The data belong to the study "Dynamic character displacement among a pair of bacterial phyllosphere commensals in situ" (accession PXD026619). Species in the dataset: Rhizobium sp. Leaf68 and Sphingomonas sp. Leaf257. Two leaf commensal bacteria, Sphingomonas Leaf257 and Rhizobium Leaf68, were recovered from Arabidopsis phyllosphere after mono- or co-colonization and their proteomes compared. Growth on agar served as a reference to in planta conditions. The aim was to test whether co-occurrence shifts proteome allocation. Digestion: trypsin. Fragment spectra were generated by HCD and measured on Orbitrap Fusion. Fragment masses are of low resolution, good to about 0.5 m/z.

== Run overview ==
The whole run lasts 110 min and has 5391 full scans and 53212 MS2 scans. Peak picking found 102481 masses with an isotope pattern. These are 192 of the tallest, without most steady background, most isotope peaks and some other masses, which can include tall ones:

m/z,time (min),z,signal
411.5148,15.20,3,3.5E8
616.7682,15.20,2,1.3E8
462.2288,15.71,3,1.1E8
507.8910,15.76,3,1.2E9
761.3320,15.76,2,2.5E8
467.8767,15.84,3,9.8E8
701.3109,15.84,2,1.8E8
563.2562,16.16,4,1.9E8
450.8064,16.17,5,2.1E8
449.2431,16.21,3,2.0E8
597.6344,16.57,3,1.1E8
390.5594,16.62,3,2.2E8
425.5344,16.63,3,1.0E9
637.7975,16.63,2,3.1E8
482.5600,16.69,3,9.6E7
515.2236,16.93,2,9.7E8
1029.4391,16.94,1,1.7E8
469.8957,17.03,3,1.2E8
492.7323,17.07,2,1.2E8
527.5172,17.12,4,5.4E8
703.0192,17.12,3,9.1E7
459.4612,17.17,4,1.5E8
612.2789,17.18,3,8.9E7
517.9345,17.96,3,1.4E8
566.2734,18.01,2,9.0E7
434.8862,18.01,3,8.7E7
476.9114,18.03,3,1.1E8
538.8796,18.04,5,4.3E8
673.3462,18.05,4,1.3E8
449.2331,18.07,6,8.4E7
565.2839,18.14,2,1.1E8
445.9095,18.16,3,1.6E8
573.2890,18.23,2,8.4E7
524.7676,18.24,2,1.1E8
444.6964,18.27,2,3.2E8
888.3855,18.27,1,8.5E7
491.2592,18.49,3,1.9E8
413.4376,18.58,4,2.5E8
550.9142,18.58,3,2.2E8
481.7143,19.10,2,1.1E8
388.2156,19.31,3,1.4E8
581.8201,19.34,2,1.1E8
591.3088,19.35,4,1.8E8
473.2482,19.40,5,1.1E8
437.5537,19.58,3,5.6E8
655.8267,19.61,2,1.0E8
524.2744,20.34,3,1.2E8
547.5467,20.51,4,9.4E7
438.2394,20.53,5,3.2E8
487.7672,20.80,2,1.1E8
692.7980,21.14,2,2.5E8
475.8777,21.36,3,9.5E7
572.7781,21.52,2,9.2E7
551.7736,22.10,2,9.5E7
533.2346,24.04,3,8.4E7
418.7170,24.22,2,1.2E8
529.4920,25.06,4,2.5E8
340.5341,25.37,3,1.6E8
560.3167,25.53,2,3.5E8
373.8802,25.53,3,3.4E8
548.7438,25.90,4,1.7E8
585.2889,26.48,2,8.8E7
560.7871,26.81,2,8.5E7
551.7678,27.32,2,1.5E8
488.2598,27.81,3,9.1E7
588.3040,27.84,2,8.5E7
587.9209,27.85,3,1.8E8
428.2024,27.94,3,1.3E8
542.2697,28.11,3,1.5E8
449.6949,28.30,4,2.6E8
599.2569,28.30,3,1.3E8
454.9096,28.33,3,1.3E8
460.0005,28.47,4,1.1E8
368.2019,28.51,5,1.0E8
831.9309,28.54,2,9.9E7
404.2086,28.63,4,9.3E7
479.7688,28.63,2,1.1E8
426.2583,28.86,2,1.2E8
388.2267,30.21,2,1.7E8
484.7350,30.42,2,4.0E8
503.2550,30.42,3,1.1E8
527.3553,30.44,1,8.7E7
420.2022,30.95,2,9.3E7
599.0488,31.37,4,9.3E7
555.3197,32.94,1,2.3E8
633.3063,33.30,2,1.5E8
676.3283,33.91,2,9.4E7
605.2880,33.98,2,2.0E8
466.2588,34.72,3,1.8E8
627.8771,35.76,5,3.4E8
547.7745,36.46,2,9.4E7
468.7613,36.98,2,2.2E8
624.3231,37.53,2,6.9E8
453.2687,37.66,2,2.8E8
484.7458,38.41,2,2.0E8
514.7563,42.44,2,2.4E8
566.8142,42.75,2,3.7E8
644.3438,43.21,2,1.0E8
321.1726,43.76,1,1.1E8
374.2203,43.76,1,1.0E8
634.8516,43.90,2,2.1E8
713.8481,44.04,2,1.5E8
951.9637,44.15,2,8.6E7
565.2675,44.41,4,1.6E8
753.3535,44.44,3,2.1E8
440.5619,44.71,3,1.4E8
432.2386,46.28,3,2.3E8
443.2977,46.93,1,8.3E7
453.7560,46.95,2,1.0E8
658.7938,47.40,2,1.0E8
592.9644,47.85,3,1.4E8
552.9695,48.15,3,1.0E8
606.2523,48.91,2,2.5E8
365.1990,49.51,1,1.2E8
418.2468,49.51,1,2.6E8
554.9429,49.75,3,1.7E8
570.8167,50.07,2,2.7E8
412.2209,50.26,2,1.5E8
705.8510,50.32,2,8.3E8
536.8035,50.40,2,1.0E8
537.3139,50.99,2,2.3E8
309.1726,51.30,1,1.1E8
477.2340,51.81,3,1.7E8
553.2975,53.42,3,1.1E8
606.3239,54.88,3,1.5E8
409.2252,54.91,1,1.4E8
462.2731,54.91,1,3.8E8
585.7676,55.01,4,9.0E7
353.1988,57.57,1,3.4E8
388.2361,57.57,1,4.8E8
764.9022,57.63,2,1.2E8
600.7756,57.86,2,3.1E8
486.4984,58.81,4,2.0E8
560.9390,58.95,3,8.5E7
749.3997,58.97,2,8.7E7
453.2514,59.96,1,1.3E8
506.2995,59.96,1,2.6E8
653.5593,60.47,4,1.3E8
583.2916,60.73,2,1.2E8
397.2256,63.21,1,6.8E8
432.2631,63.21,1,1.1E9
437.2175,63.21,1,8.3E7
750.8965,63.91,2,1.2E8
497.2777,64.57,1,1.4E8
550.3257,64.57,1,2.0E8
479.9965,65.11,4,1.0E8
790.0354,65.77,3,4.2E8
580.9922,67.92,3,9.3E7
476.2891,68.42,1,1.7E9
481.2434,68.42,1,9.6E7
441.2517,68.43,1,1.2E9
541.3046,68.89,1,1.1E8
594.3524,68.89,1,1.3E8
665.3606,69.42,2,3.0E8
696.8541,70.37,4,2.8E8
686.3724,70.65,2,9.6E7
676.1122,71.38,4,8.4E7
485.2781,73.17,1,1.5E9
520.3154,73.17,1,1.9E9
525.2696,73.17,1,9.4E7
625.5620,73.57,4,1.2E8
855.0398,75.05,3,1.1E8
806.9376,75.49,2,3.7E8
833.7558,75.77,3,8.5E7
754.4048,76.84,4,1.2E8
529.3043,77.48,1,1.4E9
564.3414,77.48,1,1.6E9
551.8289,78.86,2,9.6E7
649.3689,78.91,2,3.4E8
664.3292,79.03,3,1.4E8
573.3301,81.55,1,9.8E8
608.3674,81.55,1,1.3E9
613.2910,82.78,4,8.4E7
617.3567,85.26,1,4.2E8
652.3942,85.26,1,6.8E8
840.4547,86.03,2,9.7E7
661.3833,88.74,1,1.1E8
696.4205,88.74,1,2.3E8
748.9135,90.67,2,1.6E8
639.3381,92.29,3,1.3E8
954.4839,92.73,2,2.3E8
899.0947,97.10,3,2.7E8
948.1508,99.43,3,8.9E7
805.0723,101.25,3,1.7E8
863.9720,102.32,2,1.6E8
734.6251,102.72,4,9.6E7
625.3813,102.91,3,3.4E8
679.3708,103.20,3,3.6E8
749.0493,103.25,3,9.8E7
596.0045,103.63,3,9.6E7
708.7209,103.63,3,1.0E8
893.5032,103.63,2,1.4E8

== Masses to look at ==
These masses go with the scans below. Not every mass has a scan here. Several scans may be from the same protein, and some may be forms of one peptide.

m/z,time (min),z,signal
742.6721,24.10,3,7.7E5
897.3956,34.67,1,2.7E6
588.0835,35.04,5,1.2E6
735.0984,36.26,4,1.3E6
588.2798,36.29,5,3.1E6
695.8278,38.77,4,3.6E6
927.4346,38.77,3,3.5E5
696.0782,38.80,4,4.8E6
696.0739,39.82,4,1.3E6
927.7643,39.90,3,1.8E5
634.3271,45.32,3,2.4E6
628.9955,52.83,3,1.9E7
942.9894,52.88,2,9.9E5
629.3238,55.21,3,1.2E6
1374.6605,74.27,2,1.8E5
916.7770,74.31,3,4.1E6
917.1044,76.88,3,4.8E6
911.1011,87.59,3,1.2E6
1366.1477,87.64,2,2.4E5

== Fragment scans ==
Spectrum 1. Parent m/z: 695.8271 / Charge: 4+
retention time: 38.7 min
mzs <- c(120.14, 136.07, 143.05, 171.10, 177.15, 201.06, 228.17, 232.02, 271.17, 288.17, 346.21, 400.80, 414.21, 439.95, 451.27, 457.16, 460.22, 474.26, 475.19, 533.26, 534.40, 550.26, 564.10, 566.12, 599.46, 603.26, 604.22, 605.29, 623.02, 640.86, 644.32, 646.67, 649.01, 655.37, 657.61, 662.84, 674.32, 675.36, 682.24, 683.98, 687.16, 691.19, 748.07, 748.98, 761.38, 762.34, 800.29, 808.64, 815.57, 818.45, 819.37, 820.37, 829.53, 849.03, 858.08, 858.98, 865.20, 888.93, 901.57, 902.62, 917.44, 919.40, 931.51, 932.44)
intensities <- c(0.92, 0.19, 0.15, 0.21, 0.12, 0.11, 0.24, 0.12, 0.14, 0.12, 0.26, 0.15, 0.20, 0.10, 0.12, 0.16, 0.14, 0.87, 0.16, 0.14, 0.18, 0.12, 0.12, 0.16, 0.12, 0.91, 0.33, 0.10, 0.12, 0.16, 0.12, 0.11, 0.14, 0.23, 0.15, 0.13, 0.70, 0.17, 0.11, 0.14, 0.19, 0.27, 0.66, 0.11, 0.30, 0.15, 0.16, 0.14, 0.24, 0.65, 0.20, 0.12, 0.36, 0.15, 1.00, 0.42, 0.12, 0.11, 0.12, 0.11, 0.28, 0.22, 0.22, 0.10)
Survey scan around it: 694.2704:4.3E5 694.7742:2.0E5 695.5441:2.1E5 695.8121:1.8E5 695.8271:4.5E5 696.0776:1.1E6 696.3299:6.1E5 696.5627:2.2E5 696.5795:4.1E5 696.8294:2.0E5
Peptide call: VAGADGLKTGHTEEAGYGFTGSAEQNGR (0.99)
From: serine-type D-Ala-D-Ala carboxypeptidase (HKX05_07025, A0A7Y7UQT7, Sphingomonas sanguinis)
Fragment ions: y2 (232.02), y3 (346.21), y4 (474.26), y5 (603.26), y6 (674.32), y7 (761.38), y8 (818.45), y9 (919.40), y9^2 (460.22), b2 (171.10), b3 (228.17), b5 (414.21), b14^2 (683.98), b16^2 (748.07), b17^2 (829.53), b18^2 (858.08), b19^2 (931.51), b18-H2O^2 (849.03), a2 (143.05), a4 (271.17), imm F (120.14), imm Y (136.07), y4+i (475.19), y5+i (604.22), y6+i (675.36), y7+i (762.34), y8+i (819.37)

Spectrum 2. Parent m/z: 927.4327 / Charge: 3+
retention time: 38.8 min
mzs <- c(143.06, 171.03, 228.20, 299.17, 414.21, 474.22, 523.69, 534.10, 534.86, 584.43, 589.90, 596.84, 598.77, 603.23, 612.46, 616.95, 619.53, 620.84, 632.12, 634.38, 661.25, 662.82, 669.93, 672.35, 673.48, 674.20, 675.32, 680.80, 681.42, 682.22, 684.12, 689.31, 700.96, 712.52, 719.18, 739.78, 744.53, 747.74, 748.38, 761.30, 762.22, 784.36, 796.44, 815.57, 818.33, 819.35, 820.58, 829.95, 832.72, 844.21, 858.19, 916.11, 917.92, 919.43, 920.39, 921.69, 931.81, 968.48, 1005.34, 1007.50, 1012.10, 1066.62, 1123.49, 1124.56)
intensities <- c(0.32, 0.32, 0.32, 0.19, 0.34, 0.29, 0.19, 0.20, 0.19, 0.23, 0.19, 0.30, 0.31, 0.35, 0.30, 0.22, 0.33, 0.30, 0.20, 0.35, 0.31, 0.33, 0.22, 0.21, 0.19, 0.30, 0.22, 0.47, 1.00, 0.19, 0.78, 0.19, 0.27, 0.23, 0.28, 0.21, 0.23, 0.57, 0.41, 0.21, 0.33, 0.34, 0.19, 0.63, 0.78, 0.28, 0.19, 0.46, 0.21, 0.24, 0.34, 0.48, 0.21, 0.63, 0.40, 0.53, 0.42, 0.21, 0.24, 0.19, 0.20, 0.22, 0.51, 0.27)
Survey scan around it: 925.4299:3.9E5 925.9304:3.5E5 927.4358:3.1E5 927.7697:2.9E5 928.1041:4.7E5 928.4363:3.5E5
Same neutral mass as scan 1, at another charge and at about the same time. Shared peaks include scan 1's b18^2, b19^2, y4, y5, y6, y7, y8 and y9.
Peptide call: VAGADGLKTGHTEEAGYGFTGSAEQNGR (0.99)
From: serine-type D-Ala-D-Ala carboxypeptidase (HKX05_07025, A0A7Y7UQT7, Sphingomonas sanguinis)
Fragment ions: y4 (474.22), y5 (603.23), y6 (674.20), y7 (761.30), y8 (818.33), y9 (919.43), y11 (1123.49), y13^2 (672.35), b2 (171.03), b3 (228.20), b4 (299.17), b5 (414.21), b7 (584.43), b8 (712.52), b11 (1007.50), b13^2 (619.53), b14^2 (684.12), b16^2 (747.74), b18^2 (858.19), b19^2 (931.81), b9-NH3 (796.44), a2 (143.06), p-H2O^3 (921.69), y8+i (819.35), y9+i (920.39), y11+i (1124.56)

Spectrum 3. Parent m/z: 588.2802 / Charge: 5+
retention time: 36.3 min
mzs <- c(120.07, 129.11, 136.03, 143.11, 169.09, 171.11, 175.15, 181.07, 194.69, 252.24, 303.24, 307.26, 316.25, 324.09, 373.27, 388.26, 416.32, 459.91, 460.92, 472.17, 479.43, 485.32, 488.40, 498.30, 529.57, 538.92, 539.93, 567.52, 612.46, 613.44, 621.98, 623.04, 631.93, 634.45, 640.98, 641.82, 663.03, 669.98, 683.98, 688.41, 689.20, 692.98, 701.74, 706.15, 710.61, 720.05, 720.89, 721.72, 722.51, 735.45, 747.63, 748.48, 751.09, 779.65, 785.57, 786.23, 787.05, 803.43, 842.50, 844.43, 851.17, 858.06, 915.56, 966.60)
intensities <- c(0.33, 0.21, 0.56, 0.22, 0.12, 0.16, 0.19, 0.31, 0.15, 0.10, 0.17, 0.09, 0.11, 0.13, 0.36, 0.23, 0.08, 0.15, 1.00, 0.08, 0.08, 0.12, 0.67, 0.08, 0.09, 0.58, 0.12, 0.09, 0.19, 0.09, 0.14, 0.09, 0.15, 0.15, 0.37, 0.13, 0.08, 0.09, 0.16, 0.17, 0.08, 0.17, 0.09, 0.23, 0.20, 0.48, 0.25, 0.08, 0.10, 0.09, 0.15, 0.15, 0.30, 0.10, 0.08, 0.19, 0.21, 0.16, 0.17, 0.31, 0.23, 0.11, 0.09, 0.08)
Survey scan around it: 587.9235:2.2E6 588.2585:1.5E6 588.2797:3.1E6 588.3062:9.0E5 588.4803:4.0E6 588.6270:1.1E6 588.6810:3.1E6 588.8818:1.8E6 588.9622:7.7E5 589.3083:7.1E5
Relative to scan 1, this peptide measures about 157.09 Da heavier. Shared peaks include that scan's b2, b14^2 and b18^2. Shifted by that mass, divided by the ion's charge: that scan's y9^2 to 538.92 (y10^2 here).
Peptide call: VAGADGLKTGHTEEAGYGFTGSAEQN[Deamidated]GRR (0.98)
From: serine-type D-Ala-D-Ala carboxypeptidase (HKX05_07025, A0A7Y7UQT7, Sphingomonas sanguinis)
Fragment ions: y1 (175.15), y3 (388.26), y3^2 (194.69), y4^2 (252.24), y5^2 (316.25), y7^2 (416.32), y8^2 (459.91), y9^2 (488.40), y10^2 (538.92), y11^2 (612.46), y12^2 (640.98), y13^2 (722.51), y14^2 (751.09), y15^2 (786.23), y17^2 (915.56), b2 (171.11), b14^2 (683.98), b18^2 (858.06), y4-H2O (485.32), y9-H2O^2 (479.43), a2 (143.11), imm F (120.07), imm Y (136.03)

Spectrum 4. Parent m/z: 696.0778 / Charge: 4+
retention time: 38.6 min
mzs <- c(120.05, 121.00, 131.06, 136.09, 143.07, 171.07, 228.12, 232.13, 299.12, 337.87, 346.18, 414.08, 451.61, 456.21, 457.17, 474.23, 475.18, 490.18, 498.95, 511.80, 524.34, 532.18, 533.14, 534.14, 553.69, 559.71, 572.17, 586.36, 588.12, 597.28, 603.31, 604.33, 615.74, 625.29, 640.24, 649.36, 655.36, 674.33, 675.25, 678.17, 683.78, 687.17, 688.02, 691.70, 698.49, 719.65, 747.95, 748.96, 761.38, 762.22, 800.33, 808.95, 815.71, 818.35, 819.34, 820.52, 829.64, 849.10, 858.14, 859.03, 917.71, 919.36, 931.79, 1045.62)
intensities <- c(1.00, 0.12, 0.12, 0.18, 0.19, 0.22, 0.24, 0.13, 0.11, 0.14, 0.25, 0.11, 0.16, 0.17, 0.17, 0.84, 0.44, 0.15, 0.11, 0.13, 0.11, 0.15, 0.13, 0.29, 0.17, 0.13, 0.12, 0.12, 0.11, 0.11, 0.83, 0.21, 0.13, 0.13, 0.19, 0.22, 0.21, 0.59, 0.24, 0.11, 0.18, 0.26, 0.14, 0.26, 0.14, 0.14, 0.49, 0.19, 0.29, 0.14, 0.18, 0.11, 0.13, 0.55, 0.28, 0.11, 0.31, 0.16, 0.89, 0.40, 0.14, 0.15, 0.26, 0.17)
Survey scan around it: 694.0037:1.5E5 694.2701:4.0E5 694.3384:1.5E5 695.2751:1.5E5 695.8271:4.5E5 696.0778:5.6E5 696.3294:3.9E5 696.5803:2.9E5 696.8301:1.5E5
Peptide call: VAGADGLKTGHTEEAGYGFTGSAEQNGR via the M+1 peak (0.99)
From: serine-type D-Ala-D-Ala carboxypeptidase (HKX05_07025, A0A7Y7UQT7, Sphingomonas sanguinis)
Fragment ions: y2 (232.13), y3 (346.18), y4 (474.23), y5 (603.31), y6 (674.33), y6^2 (337.87), y7 (761.38), y8 (818.35), y9 (919.36), b2 (171.07), b3 (228.12), b4 (299.12), b14^2 (683.78), b15^2 (719.65), b16^2 (747.95), b17^2 (829.64), b18^2 (858.14), y8-H2O (800.33), a2 (143.07), y4-H2O or b14^3 (456.21), imm F (120.05), imm Y (136.09), y5+i (604.33), y6+i (675.25), y7+i (762.22), y8+i (819.34)

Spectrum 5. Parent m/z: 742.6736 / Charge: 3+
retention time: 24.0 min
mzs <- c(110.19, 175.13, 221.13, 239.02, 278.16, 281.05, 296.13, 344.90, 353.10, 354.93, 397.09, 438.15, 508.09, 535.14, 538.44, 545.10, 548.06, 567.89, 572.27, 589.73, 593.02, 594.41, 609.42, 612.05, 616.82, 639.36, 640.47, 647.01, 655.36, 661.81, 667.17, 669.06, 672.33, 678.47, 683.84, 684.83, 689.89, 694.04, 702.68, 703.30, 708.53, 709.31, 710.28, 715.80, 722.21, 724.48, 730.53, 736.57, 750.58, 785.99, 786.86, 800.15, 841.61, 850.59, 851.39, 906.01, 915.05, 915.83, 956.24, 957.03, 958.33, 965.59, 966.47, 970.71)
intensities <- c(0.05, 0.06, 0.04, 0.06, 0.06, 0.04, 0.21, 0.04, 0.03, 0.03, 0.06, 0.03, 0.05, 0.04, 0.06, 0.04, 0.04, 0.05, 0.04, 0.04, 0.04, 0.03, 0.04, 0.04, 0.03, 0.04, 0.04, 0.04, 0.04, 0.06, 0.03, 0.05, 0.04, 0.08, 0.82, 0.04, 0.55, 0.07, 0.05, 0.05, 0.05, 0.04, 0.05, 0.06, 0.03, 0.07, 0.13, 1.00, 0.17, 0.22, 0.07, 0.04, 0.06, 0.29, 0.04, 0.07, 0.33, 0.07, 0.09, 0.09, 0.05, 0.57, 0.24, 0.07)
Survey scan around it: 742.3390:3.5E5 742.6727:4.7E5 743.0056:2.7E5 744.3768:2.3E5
Peptide call: TGHTEEAGYGFTGSAEQNGRR via the M+1 peak (0.99)
From: serine-type D-Ala-D-Ala carboxypeptidase (HKX05_07025, A0A7Y7UQT7, Sphingomonas sanguinis)
Fragment ions: y1 (175.13), y10^2 (538.44), y12^2 (640.47), y14^2 (750.58), y15^2 (785.99), y16^2 (850.59), y17^2 (915.05), y18^2 (965.59), y19^3 (689.89), b3 (296.13), b4 (397.09), b6 (655.36), b3-H2O (278.16), p-H2O^3 (736.57), imm H (110.19)

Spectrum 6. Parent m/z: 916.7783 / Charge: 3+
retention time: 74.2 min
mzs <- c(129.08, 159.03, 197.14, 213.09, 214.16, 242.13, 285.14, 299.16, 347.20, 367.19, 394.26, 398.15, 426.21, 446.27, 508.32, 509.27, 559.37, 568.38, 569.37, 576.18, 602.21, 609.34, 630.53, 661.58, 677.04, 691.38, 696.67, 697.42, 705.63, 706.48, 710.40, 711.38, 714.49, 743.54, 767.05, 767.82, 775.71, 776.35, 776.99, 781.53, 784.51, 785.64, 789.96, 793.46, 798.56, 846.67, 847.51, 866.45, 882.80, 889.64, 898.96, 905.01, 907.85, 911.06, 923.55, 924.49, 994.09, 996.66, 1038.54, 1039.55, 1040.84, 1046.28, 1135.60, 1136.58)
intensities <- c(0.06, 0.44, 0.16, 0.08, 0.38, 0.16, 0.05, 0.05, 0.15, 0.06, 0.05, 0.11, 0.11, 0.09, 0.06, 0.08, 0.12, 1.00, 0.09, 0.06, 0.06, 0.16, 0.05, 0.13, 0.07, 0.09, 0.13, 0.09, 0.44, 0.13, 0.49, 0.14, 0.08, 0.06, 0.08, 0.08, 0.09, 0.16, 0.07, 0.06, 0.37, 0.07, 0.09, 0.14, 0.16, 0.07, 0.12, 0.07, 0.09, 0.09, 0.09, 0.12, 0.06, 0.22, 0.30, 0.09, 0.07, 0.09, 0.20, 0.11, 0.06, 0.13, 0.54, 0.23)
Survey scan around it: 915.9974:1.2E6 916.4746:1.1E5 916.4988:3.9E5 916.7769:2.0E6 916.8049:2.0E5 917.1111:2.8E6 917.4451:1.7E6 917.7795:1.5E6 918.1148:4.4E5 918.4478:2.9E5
Peptide call: QIGLNNSHFGTSNGWPDGGVTYVTAR (0.90)
From: serine-type D-Ala-D-Ala carboxypeptidase (HKX05_07025, A0A7Y7UQT7, Sphingomonas sanguinis)
Fragment ions: y3 (347.20), y4 (446.27), y5 (609.34), y6 (710.40), y8 (866.45), y9 (923.55), y10 (1038.54), y11 (1135.60), y11^2 (568.38), y12^2 (661.58), b2 (242.13), b3 (299.16), b14^2 (714.49), y15-H2O^2 (781.53), b4-H2O (394.26), b5-H2O (508.32), b5-NH3 (509.27), b13-H2O^2 (677.04), b14-H2O^2 (705.63), b15-H2O^2 (798.56), a2 (214.16), p-H2O^3 (911.06), imm W (159.03), y6+i (711.38), y9+i (924.49), y10+i (1039.55), y11+i (1136.58)

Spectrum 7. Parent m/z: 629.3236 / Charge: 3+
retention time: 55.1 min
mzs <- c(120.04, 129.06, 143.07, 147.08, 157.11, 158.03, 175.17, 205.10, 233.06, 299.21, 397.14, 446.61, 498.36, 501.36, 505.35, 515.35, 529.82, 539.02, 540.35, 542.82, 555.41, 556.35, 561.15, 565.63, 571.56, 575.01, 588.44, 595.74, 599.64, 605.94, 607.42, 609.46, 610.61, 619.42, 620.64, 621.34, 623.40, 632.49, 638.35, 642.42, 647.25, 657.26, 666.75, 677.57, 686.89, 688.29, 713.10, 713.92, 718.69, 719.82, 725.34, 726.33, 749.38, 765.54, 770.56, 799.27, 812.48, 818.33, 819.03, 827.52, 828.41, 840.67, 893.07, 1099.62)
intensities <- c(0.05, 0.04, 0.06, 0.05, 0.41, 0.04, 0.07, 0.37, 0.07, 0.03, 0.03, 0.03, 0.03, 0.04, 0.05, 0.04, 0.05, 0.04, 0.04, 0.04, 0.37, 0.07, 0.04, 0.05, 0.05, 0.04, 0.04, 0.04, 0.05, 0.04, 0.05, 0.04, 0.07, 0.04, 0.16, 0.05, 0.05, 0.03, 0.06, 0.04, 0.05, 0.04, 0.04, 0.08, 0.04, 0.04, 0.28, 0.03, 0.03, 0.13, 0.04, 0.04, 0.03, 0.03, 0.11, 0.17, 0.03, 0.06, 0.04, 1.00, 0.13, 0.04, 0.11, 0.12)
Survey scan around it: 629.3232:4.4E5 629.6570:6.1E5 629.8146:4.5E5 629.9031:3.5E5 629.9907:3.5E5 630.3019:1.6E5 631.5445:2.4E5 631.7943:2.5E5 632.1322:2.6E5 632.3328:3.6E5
Peptide call: TMGGN[Deamidated]AITQANRDPLLGR (0.70); or TMGGNAITQAN[Deamidated]RDPLLGR (0.15); or something else (0.15)
From: serine-type D-Ala-D-Ala carboxypeptidase (HKX05_07025, A0A7Y7UQT7, Sphingomonas sanguinis)
Fragment ions, assuming the first: y1 (175.17), y5 (555.41), y11^2 (620.64), y12^2 (677.57), y13^2 (713.10), y14^2 (770.56), y15^2 (799.27), y16^2 (827.52), y17^2 (893.07), b2 (233.06), y1-H2O (157.11), a2 (205.10), y5+i (556.35)

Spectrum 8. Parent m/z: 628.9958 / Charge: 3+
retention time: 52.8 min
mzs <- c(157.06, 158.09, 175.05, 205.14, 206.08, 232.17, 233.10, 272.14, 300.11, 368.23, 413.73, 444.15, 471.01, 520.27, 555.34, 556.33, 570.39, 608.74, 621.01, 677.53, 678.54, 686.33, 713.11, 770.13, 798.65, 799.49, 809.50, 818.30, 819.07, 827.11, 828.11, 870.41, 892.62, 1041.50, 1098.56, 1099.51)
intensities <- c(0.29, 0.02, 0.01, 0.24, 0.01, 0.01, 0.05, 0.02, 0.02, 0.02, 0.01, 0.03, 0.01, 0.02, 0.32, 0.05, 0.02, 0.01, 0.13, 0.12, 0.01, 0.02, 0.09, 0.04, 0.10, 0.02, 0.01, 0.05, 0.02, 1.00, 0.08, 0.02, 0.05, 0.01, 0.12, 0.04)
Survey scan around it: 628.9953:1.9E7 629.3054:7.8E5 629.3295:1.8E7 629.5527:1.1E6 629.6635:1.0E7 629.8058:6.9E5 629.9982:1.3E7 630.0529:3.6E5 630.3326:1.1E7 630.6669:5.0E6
Peptide call: TMGGNAITQANRDPLLGR (0.99)
From: serine-type D-Ala-D-Ala carboxypeptidase (HKX05_07025, A0A7Y7UQT7, Sphingomonas sanguinis)
Fragment ions: y5 (555.34), y11^2 (621.01), y12^2 (677.53), y13^2 (713.11), y14^2 (770.13), y15^2 (798.65), y16^2 (827.11), y17^2 (892.62), b2 (233.10), y1-H2O (157.06), b5-NH3 (444.15), a2 (205.14), y5+i (556.33)

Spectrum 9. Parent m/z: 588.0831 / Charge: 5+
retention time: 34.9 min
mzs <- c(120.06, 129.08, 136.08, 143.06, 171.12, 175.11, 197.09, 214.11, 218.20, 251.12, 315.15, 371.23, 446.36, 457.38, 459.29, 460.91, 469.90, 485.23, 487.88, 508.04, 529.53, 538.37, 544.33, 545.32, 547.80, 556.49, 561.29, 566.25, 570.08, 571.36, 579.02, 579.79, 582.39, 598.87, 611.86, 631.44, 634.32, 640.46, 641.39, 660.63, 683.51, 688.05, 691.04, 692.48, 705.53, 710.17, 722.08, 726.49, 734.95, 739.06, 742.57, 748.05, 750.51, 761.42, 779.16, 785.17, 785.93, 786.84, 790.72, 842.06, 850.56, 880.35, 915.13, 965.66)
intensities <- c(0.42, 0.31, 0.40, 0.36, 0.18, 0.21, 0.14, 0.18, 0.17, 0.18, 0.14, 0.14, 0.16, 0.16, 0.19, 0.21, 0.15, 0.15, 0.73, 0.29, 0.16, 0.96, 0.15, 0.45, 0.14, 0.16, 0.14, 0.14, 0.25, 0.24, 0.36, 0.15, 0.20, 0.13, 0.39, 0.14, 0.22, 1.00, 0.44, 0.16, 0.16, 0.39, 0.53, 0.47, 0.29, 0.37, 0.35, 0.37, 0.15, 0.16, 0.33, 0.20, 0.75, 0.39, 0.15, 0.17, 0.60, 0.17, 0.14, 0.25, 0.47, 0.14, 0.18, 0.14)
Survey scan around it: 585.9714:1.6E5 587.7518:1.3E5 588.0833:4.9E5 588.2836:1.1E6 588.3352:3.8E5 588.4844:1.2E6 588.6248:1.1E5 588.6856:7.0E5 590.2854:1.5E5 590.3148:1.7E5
Against scan 3, this peptide measures about 0.99 Da lighter. Shared peaks include that scan's b2, y1, y13^2, y15^2 and y17^2.
Peptide call: VAGADGLKTGHTEEAGYGFTGSAEQNGRR (0.99)
From: serine-type D-Ala-D-Ala carboxypeptidase (HKX05_07025, A0A7Y7UQT7, Sphingomonas sanguinis)
Fragment ions: y1 (175.11), y8^2 (459.29), y9^2 (487.88), y10^2 (538.37), y11^2 (611.86), y12^2 (640.46), y13^2 (722.08), y14^2 (750.51), y15^2 (785.93), y16^2 (850.56), y17^2 (915.13), y18^2 (965.66), y21^3 (742.57), y25^3 (880.35), b2 (171.12), b16^2 (748.05), y4-NH3 (485.23), b7-H2O (566.25), b16-H2O^2 (739.06), a2 (143.06), imm F (120.06), imm Y (136.08)

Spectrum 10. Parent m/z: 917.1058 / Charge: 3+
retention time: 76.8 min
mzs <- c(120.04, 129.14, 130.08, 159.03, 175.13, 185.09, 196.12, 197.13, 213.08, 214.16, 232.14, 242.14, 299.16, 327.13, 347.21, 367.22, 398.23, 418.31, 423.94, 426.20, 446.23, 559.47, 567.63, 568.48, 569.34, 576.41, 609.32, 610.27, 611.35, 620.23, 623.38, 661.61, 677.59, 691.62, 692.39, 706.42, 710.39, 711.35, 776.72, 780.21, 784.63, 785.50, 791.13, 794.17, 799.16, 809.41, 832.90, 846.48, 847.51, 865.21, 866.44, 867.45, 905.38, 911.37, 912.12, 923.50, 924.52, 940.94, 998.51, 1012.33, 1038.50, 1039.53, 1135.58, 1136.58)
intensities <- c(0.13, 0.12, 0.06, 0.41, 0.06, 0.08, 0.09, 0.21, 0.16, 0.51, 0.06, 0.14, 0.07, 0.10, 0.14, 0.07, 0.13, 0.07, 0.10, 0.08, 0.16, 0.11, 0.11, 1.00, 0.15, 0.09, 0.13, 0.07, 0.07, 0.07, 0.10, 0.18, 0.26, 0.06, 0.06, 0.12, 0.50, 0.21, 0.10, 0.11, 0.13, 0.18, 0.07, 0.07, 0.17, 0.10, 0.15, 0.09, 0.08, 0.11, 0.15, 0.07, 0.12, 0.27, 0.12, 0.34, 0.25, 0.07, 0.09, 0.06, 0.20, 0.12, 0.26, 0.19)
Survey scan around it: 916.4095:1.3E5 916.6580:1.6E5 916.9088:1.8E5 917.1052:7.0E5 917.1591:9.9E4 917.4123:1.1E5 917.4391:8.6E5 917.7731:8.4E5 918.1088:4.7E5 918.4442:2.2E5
Peptide call: QIGLNNSHFGTSN[Deamidated]GWPDGGVTYVTAR (0.15); or QIGLNN[Deamidated]SHFGTSNGWPDGGVTYVTAR (0.15); or QIGLN[Deamidated]NSHFGTSNGWPDGGVTYVTAR (0.10); or something else (0.60)
From: serine-type D-Ala-D-Ala carboxypeptidase (HKX05_07025, A0A7Y7UQT7, Sphingomonas sanguinis), if the peptide is right
Fragment ions, assuming the first: y1 (175.13), y3 (347.21), y4 (446.23), y5 (609.32), y6 (710.39), y7 (809.41), y8 (866.44), y9 (923.50), y10 (1038.50), y11 (1135.58), y11^2 (568.48), y12^2 (661.61), y15^2 (791.13), y22^3 (780.21), b2 (242.14), b3 (299.16), y6-H2O (692.39), b8-H2O (846.48), a2 (214.16), p-H2O^3 (911.37), imm F (120.04), imm W (159.03), y6+i (711.35), y8+i (867.45), y9+i (924.52), y10+i (1039.53), y11+i (1136.58)

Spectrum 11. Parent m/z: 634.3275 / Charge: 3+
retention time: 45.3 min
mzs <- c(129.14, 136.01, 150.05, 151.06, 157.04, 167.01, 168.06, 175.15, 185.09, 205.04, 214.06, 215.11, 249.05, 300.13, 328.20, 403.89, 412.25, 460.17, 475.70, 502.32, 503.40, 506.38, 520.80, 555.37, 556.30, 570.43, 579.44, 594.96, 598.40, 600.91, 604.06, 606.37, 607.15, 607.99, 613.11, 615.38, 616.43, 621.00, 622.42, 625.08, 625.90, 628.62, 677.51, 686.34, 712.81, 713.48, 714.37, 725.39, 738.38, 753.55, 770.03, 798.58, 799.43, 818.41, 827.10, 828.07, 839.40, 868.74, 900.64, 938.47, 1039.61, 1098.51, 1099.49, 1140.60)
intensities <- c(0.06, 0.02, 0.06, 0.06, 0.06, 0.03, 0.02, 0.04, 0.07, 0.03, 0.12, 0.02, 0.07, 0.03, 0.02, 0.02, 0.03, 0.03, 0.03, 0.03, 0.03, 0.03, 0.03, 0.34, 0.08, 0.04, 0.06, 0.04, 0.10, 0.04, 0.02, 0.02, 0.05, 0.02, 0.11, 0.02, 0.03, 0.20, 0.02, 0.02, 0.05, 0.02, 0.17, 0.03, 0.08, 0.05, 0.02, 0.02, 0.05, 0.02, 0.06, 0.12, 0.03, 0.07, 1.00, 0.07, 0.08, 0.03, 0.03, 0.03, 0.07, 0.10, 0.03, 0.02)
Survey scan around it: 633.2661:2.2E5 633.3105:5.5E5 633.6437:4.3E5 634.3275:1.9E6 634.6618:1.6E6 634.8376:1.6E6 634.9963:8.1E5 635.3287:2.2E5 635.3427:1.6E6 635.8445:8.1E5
Relative to scan 8, the neutral mass is about 16.00 Da heavier. Shared peaks include that scan's y5, y11^2, y12^2, y13^2, y15^2 and y16^2. Moved by the same mass, divided by the ion's charge: that scan's b2 to 249.05, y17^2 to 900.64.
Peptide call: TM[Oxidation]GGNAITQANRDPLLGR (0.99)
From: serine-type D-Ala-D-Ala carboxypeptidase (HKX05_07025, A0A7Y7UQT7, Sphingomonas sanguinis)
Fragment ions: y1 (175.15), y5 (555.37), y9^2 (506.38), y10^2 (570.43), y11^2 (621.00), y12^2 (677.51), y13^2 (712.81), y15^2 (798.58), y16^2 (827.10), y17^2 (900.64), b2 (249.05), b12^2 (616.43), y2-H2O (214.06), b5-NH3 (460.17), y5+i (556.30)

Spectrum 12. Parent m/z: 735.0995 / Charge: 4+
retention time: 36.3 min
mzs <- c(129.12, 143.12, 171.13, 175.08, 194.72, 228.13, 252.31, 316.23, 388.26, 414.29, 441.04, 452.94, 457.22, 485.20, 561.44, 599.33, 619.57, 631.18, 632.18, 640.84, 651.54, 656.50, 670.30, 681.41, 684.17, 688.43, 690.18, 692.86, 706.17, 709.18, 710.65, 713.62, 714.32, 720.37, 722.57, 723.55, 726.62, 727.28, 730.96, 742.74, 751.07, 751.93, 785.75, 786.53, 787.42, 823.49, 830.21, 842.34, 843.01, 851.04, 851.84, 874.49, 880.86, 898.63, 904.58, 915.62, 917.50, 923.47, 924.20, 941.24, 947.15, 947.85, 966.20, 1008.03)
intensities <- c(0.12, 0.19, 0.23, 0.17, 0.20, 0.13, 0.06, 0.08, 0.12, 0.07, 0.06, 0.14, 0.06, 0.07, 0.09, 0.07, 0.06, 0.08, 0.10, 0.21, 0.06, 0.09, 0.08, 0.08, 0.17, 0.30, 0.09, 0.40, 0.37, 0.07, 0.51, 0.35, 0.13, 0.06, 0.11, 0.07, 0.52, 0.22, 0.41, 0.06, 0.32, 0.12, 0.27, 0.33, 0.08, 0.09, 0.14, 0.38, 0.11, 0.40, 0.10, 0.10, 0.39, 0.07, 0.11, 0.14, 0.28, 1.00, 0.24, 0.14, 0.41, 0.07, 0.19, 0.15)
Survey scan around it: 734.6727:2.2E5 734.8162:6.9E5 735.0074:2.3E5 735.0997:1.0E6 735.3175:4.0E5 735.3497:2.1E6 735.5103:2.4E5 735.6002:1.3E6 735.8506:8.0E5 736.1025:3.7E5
Same neutral mass as scan 3, in a different charge state and at about the same time. Shared peaks include that scan's y3^2, y4^2, y5^2, y12^2, y13^2, y14^2, y15^2 and y17^2.
Peptide call: VAGADGLKTGHTEEAGYGFTGSAEQN[Deamidated]GRR (0.95)
From: serine-type D-Ala-D-Ala carboxypeptidase (HKX05_07025, A0A7Y7UQT7, Sphingomonas sanguinis)
Fragment ions: y1 (175.08), y3 (388.26), y3^2 (194.72), y4^2 (252.31), y5 (631.18), y5^2 (316.23), y12^2 (640.84), y13^2 (722.57), y14^2 (751.07), y15^2 (786.53), y16^2 (851.04), y17^2 (915.62), y18^2 (966.20), y19^3 (690.18), y20^3 (709.18), y25^3 (880.86), y27^3 (923.47), y28^3 (947.15), b2 (171.13), b3 (228.13), b5 (414.29), b13^2 (619.57), y4-H2O (485.20), a2 (143.12), b14^2 or y19-H2O^3 (684.17), p-H2O^4 (730.96)

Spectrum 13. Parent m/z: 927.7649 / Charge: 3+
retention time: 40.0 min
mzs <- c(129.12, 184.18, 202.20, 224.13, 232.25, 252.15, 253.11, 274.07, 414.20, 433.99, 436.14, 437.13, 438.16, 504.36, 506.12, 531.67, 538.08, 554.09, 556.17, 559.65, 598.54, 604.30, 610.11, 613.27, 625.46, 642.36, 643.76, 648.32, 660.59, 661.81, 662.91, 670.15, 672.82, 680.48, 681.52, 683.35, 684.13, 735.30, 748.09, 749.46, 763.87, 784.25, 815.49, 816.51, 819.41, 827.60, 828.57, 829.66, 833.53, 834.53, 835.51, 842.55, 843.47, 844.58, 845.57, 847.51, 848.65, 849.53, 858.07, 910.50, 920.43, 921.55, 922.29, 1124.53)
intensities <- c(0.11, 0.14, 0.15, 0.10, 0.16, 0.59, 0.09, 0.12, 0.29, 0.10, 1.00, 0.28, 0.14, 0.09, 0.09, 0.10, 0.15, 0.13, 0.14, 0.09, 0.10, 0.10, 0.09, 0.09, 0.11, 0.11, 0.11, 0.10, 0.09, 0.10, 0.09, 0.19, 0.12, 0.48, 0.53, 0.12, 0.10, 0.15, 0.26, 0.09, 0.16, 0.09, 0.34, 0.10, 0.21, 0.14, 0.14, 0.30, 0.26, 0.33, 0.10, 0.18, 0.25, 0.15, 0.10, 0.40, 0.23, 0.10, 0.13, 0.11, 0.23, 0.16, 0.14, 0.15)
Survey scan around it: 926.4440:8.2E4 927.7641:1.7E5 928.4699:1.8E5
Relative to scan 1, this peptide measures about 0.99 Da heavier. The peaks in common include that scan's b5, b16^2, b17^2, b18^2 and y2.
Peptide call: VAGADGLKTGHTEEAGYGFTGSAEQN[Deamidated]GR (0.85); or something else (0.15)
From: serine-type D-Ala-D-Ala carboxypeptidase (HKX05_07025, A0A7Y7UQT7, Sphingomonas sanguinis)
Fragment ions: y2 (232.25), y5 (604.30), y8 (819.41), y9 (920.43), y11 (1124.53), b5 (414.20), b10^2 (436.14), b11^2 (504.36), b16^2 (748.09), b17^2 (829.66), b18^2 (858.07), y9+i (921.55)

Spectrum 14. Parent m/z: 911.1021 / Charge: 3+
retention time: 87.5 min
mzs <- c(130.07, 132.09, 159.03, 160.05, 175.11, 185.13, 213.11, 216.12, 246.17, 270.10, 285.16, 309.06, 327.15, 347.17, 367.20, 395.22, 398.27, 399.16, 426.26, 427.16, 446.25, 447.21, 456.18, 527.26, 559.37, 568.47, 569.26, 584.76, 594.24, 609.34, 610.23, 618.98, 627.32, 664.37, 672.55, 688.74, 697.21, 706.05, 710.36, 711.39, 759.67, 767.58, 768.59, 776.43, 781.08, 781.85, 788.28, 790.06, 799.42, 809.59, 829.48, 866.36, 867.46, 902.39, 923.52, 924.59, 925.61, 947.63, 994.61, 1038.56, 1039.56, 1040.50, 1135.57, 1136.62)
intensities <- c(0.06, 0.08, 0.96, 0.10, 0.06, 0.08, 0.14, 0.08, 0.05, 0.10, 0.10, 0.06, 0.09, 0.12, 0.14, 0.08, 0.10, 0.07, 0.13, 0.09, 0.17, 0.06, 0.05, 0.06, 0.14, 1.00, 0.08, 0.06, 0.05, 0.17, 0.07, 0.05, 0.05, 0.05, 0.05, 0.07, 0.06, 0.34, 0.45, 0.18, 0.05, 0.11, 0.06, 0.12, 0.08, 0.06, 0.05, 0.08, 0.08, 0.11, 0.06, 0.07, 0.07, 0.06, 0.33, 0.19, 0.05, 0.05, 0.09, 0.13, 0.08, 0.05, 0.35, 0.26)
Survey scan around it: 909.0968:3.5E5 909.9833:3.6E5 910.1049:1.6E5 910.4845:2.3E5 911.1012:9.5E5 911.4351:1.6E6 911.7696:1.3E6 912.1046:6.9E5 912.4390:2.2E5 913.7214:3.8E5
Compared with scan 6, the neutral mass is about 17.03 Da lighter. Shared peaks include scan 6's y3, y4, y5, y8, y9, y10, y11 and y11^2. Moved by the same mass, divided by the ion's charge: scan 6's b14^2 to 706.05.
Peptide call: [Gln->pyro-Glu]-QIGLNNSHFGTSNGWPDGGVTYVTAR (0.99)
From: serine-type D-Ala-D-Ala carboxypeptidase (HKX05_07025, A0A7Y7UQT7, Sphingomonas sanguinis)
Fragment ions: y1 (175.11), y2 (246.17), y3 (347.17), y4 (446.25), y5 (609.34), y7 (809.59), y8 (866.36), y9 (923.52), y10 (1038.56), y11 (1135.57), y11^2 (568.47), b4 (395.22), b9 (994.61), b14^2 (706.05), b8-H2O (829.48), a4 (367.20), y6 or b7 (710.36), imm W (159.03), y4+i (447.21), y5+i (610.23), y9+i (924.59), y10+i (1039.56), y11+i (1136.62)

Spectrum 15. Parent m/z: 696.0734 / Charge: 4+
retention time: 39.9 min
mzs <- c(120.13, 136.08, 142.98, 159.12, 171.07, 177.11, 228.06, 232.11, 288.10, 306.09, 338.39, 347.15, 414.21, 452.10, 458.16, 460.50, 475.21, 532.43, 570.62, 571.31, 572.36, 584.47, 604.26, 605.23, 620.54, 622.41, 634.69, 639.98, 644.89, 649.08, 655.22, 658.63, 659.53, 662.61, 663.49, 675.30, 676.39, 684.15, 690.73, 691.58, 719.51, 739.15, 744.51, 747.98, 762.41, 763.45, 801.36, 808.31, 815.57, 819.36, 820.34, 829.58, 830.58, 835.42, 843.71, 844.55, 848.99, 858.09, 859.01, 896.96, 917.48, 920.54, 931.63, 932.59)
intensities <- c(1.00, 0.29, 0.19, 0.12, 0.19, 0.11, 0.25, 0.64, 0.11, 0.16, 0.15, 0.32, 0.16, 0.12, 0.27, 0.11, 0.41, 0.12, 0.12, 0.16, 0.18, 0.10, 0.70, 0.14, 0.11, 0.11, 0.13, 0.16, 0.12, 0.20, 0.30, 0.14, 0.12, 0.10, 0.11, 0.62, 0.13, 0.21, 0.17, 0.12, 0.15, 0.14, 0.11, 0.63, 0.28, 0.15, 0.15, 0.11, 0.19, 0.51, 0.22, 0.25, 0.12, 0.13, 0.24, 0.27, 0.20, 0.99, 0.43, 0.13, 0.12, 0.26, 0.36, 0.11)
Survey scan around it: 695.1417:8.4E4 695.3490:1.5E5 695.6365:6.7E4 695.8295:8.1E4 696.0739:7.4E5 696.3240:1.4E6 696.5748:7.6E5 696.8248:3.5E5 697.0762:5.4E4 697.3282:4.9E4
The same neutral mass as scan 13, at another charge and at about the same time. The peaks in common include that scan's b5, b16^2, b17^2, b18^2, y2, y5, y8 and y9.
Peptide call: VAGADGLKTGHTEEAGYGFTGSAEQN[Deamidated]GR (0.98)
From: serine-type D-Ala-D-Ala carboxypeptidase (HKX05_07025, A0A7Y7UQT7, Sphingomonas sanguinis)
Fragment ions: y2 (232.11), y3 (347.15), y4 (475.21), y5 (604.26), y6 (675.30), y6^2 (338.39), y7 (762.41), y8 (819.36), y9 (920.54), b2 (171.07), b3 (228.06), b5 (414.21), b15^2 (719.51), b16^2 (747.98), b17^2 (829.58), b18^2 (858.09), b19^2 (931.63), b20^3 (655.22), y4-NH3 (458.16), y8-H2O (801.36), imm F (120.13), imm Y (136.08), y5+i (605.23), y6+i (676.39), y7+i (763.45), y8+i (820.34)

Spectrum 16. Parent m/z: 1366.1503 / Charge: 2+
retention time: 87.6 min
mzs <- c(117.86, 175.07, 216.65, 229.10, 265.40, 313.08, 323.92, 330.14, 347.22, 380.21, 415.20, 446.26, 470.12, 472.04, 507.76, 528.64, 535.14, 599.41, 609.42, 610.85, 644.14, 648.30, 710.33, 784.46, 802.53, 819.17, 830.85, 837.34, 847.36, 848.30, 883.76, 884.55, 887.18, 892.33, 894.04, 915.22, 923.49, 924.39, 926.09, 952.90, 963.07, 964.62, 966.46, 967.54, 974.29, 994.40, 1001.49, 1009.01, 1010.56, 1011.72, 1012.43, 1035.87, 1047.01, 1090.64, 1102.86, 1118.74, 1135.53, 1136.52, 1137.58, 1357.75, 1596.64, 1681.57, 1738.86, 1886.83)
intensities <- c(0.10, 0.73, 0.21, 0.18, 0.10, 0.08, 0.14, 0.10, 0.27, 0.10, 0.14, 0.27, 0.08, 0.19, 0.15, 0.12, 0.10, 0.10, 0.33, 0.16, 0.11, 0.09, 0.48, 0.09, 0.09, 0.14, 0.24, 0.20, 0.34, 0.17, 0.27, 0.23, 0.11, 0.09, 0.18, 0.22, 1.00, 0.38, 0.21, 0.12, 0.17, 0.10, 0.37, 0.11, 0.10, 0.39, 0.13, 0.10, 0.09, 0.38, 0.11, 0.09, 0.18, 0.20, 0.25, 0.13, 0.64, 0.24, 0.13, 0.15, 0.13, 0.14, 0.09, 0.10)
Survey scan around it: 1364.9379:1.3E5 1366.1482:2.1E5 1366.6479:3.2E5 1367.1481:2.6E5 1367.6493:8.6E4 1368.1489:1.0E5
Same neutral mass as scan 14, at another charge and at about the same time. The peaks in common include that scan's b9, y1, y3, y4, y5, y9 and y11.
Peptide call: [Gln->pyro-Glu]-QIGLNNSHFGTSNGWPDGGVTYVTAR (0.90)
From: serine-type D-Ala-D-Ala carboxypeptidase (HKX05_07025, A0A7Y7UQT7, Sphingomonas sanguinis)
Fragment ions: y1 (175.07), y3 (347.22), y4 (446.26), y5 (609.42), y9 (923.49), y11 (1135.53), b8 (847.36), b9 (994.40), b15 (1596.64), y2-NH3 (229.10), y3-NH3 (330.14), a9 (966.46), y6 or b7 (710.33), y19^2 or b20^2 (1011.72), b8+i (848.30), y9+i (924.39), y11+i (1136.52)

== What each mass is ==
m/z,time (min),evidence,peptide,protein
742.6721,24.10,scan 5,TGHTEEAGYGFTGSAEQNGRR via the M+1 peak,serine-type D-Ala-D-Ala carboxypeptidase (A0A7Y7UQT7)
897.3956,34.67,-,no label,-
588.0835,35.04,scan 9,VAGADGLKTGHTEEAGYGFTGSAEQNGRR,serine-type D-Ala-D-Ala carboxypeptidase (A0A7Y7UQT7)
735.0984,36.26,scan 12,VAGADGLKTGHTEEAGYGFTGSAEQN[Deamidated]GRR,serine-type D-Ala-D-Ala carboxypeptidase (A0A7Y7UQT7)
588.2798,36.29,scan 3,VAGADGLKTGHTEEAGYGFTGSAEQN[Deamidated]GRR,serine-type D-Ala-D-Ala carboxypeptidase (A0A7Y7UQT7)
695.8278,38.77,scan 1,VAGADGLKTGHTEEAGYGFTGSAEQNGR,serine-type D-Ala-D-Ala carboxypeptidase (A0A7Y7UQT7)
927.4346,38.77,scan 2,VAGADGLKTGHTEEAGYGFTGSAEQNGR,serine-type D-Ala-D-Ala carboxypeptidase (A0A7Y7UQT7)
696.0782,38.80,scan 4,VAGADGLKTGHTEEAGYGFTGSAEQNGR via the M+1 peak,serine-type D-Ala-D-Ala carboxypeptidase (A0A7Y7UQT7)
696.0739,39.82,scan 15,VAGADGLKTGHTEEAGYGFTGSAEQN[Deamidated]GR,serine-type D-Ala-D-Ala carboxypeptidase (A0A7Y7UQT7)
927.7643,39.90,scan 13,VAGADGLKTGHTEEAGYGFTGSAEQN[Deamidated]GR,serine-type D-Ala-D-Ala carboxypeptidase (A0A7Y7UQT7)
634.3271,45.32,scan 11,TM[Oxidation]GGNAITQANRDPLLGR,serine-type D-Ala-D-Ala carboxypeptidase (A0A7Y7UQT7)
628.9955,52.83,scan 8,TMGGNAITQANRDPLLGR,serine-type D-Ala-D-Ala carboxypeptidase (A0A7Y7UQT7)
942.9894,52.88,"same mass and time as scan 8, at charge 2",TMGGNAITQANRDPLLGR,serine-type D-Ala-D-Ala carboxypeptidase (A0A7Y7UQT7)
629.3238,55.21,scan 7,TMGGN[Deamidated]AITQANRDPLLGR (site uncertain),serine-type D-Ala-D-Ala carboxypeptidase (A0A7Y7UQT7)
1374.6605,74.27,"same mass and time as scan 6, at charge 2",QIGLNNSHFGTSNGWPDGGVTYVTAR,serine-type D-Ala-D-Ala carboxypeptidase (A0A7Y7UQT7)
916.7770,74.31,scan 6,QIGLNNSHFGTSNGWPDGGVTYVTAR,serine-type D-Ala-D-Ala carboxypeptidase (A0A7Y7UQT7)
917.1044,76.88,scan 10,QIGLNNSHFGTSN[Deamidated]GWPDGGVTYVTAR (only a guess),"serine-type D-Ala-D-Ala carboxypeptidase (A0A7Y7UQT7), if the peptide is right"
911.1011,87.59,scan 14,[Gln->pyro-Glu]-QIGLNNSHFGTSNGWPDGGVTYVTAR,serine-type D-Ala-D-Ala carboxypeptidase (A0A7Y7UQT7)
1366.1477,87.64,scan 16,[Gln->pyro-Glu]-QIGLNNSHFGTSNGWPDGGVTYVTAR,serine-type D-Ala-D-Ala carboxypeptidase (A0A7Y7UQT7)

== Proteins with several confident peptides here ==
- Scans 1, 2, 3, 4, 5, 6, 7, 8, 9, 11, 12, 13, 14, 15 and 16: 5 peptides of serine-type D-Ala-D-Ala carboxypeptidase (HKX05_07025, A0A7Y7UQT7, Sphingomonas sanguinis). These scans cover residues 153-178 and 209-255 of its 390 residues. Scan 10 may belong here too.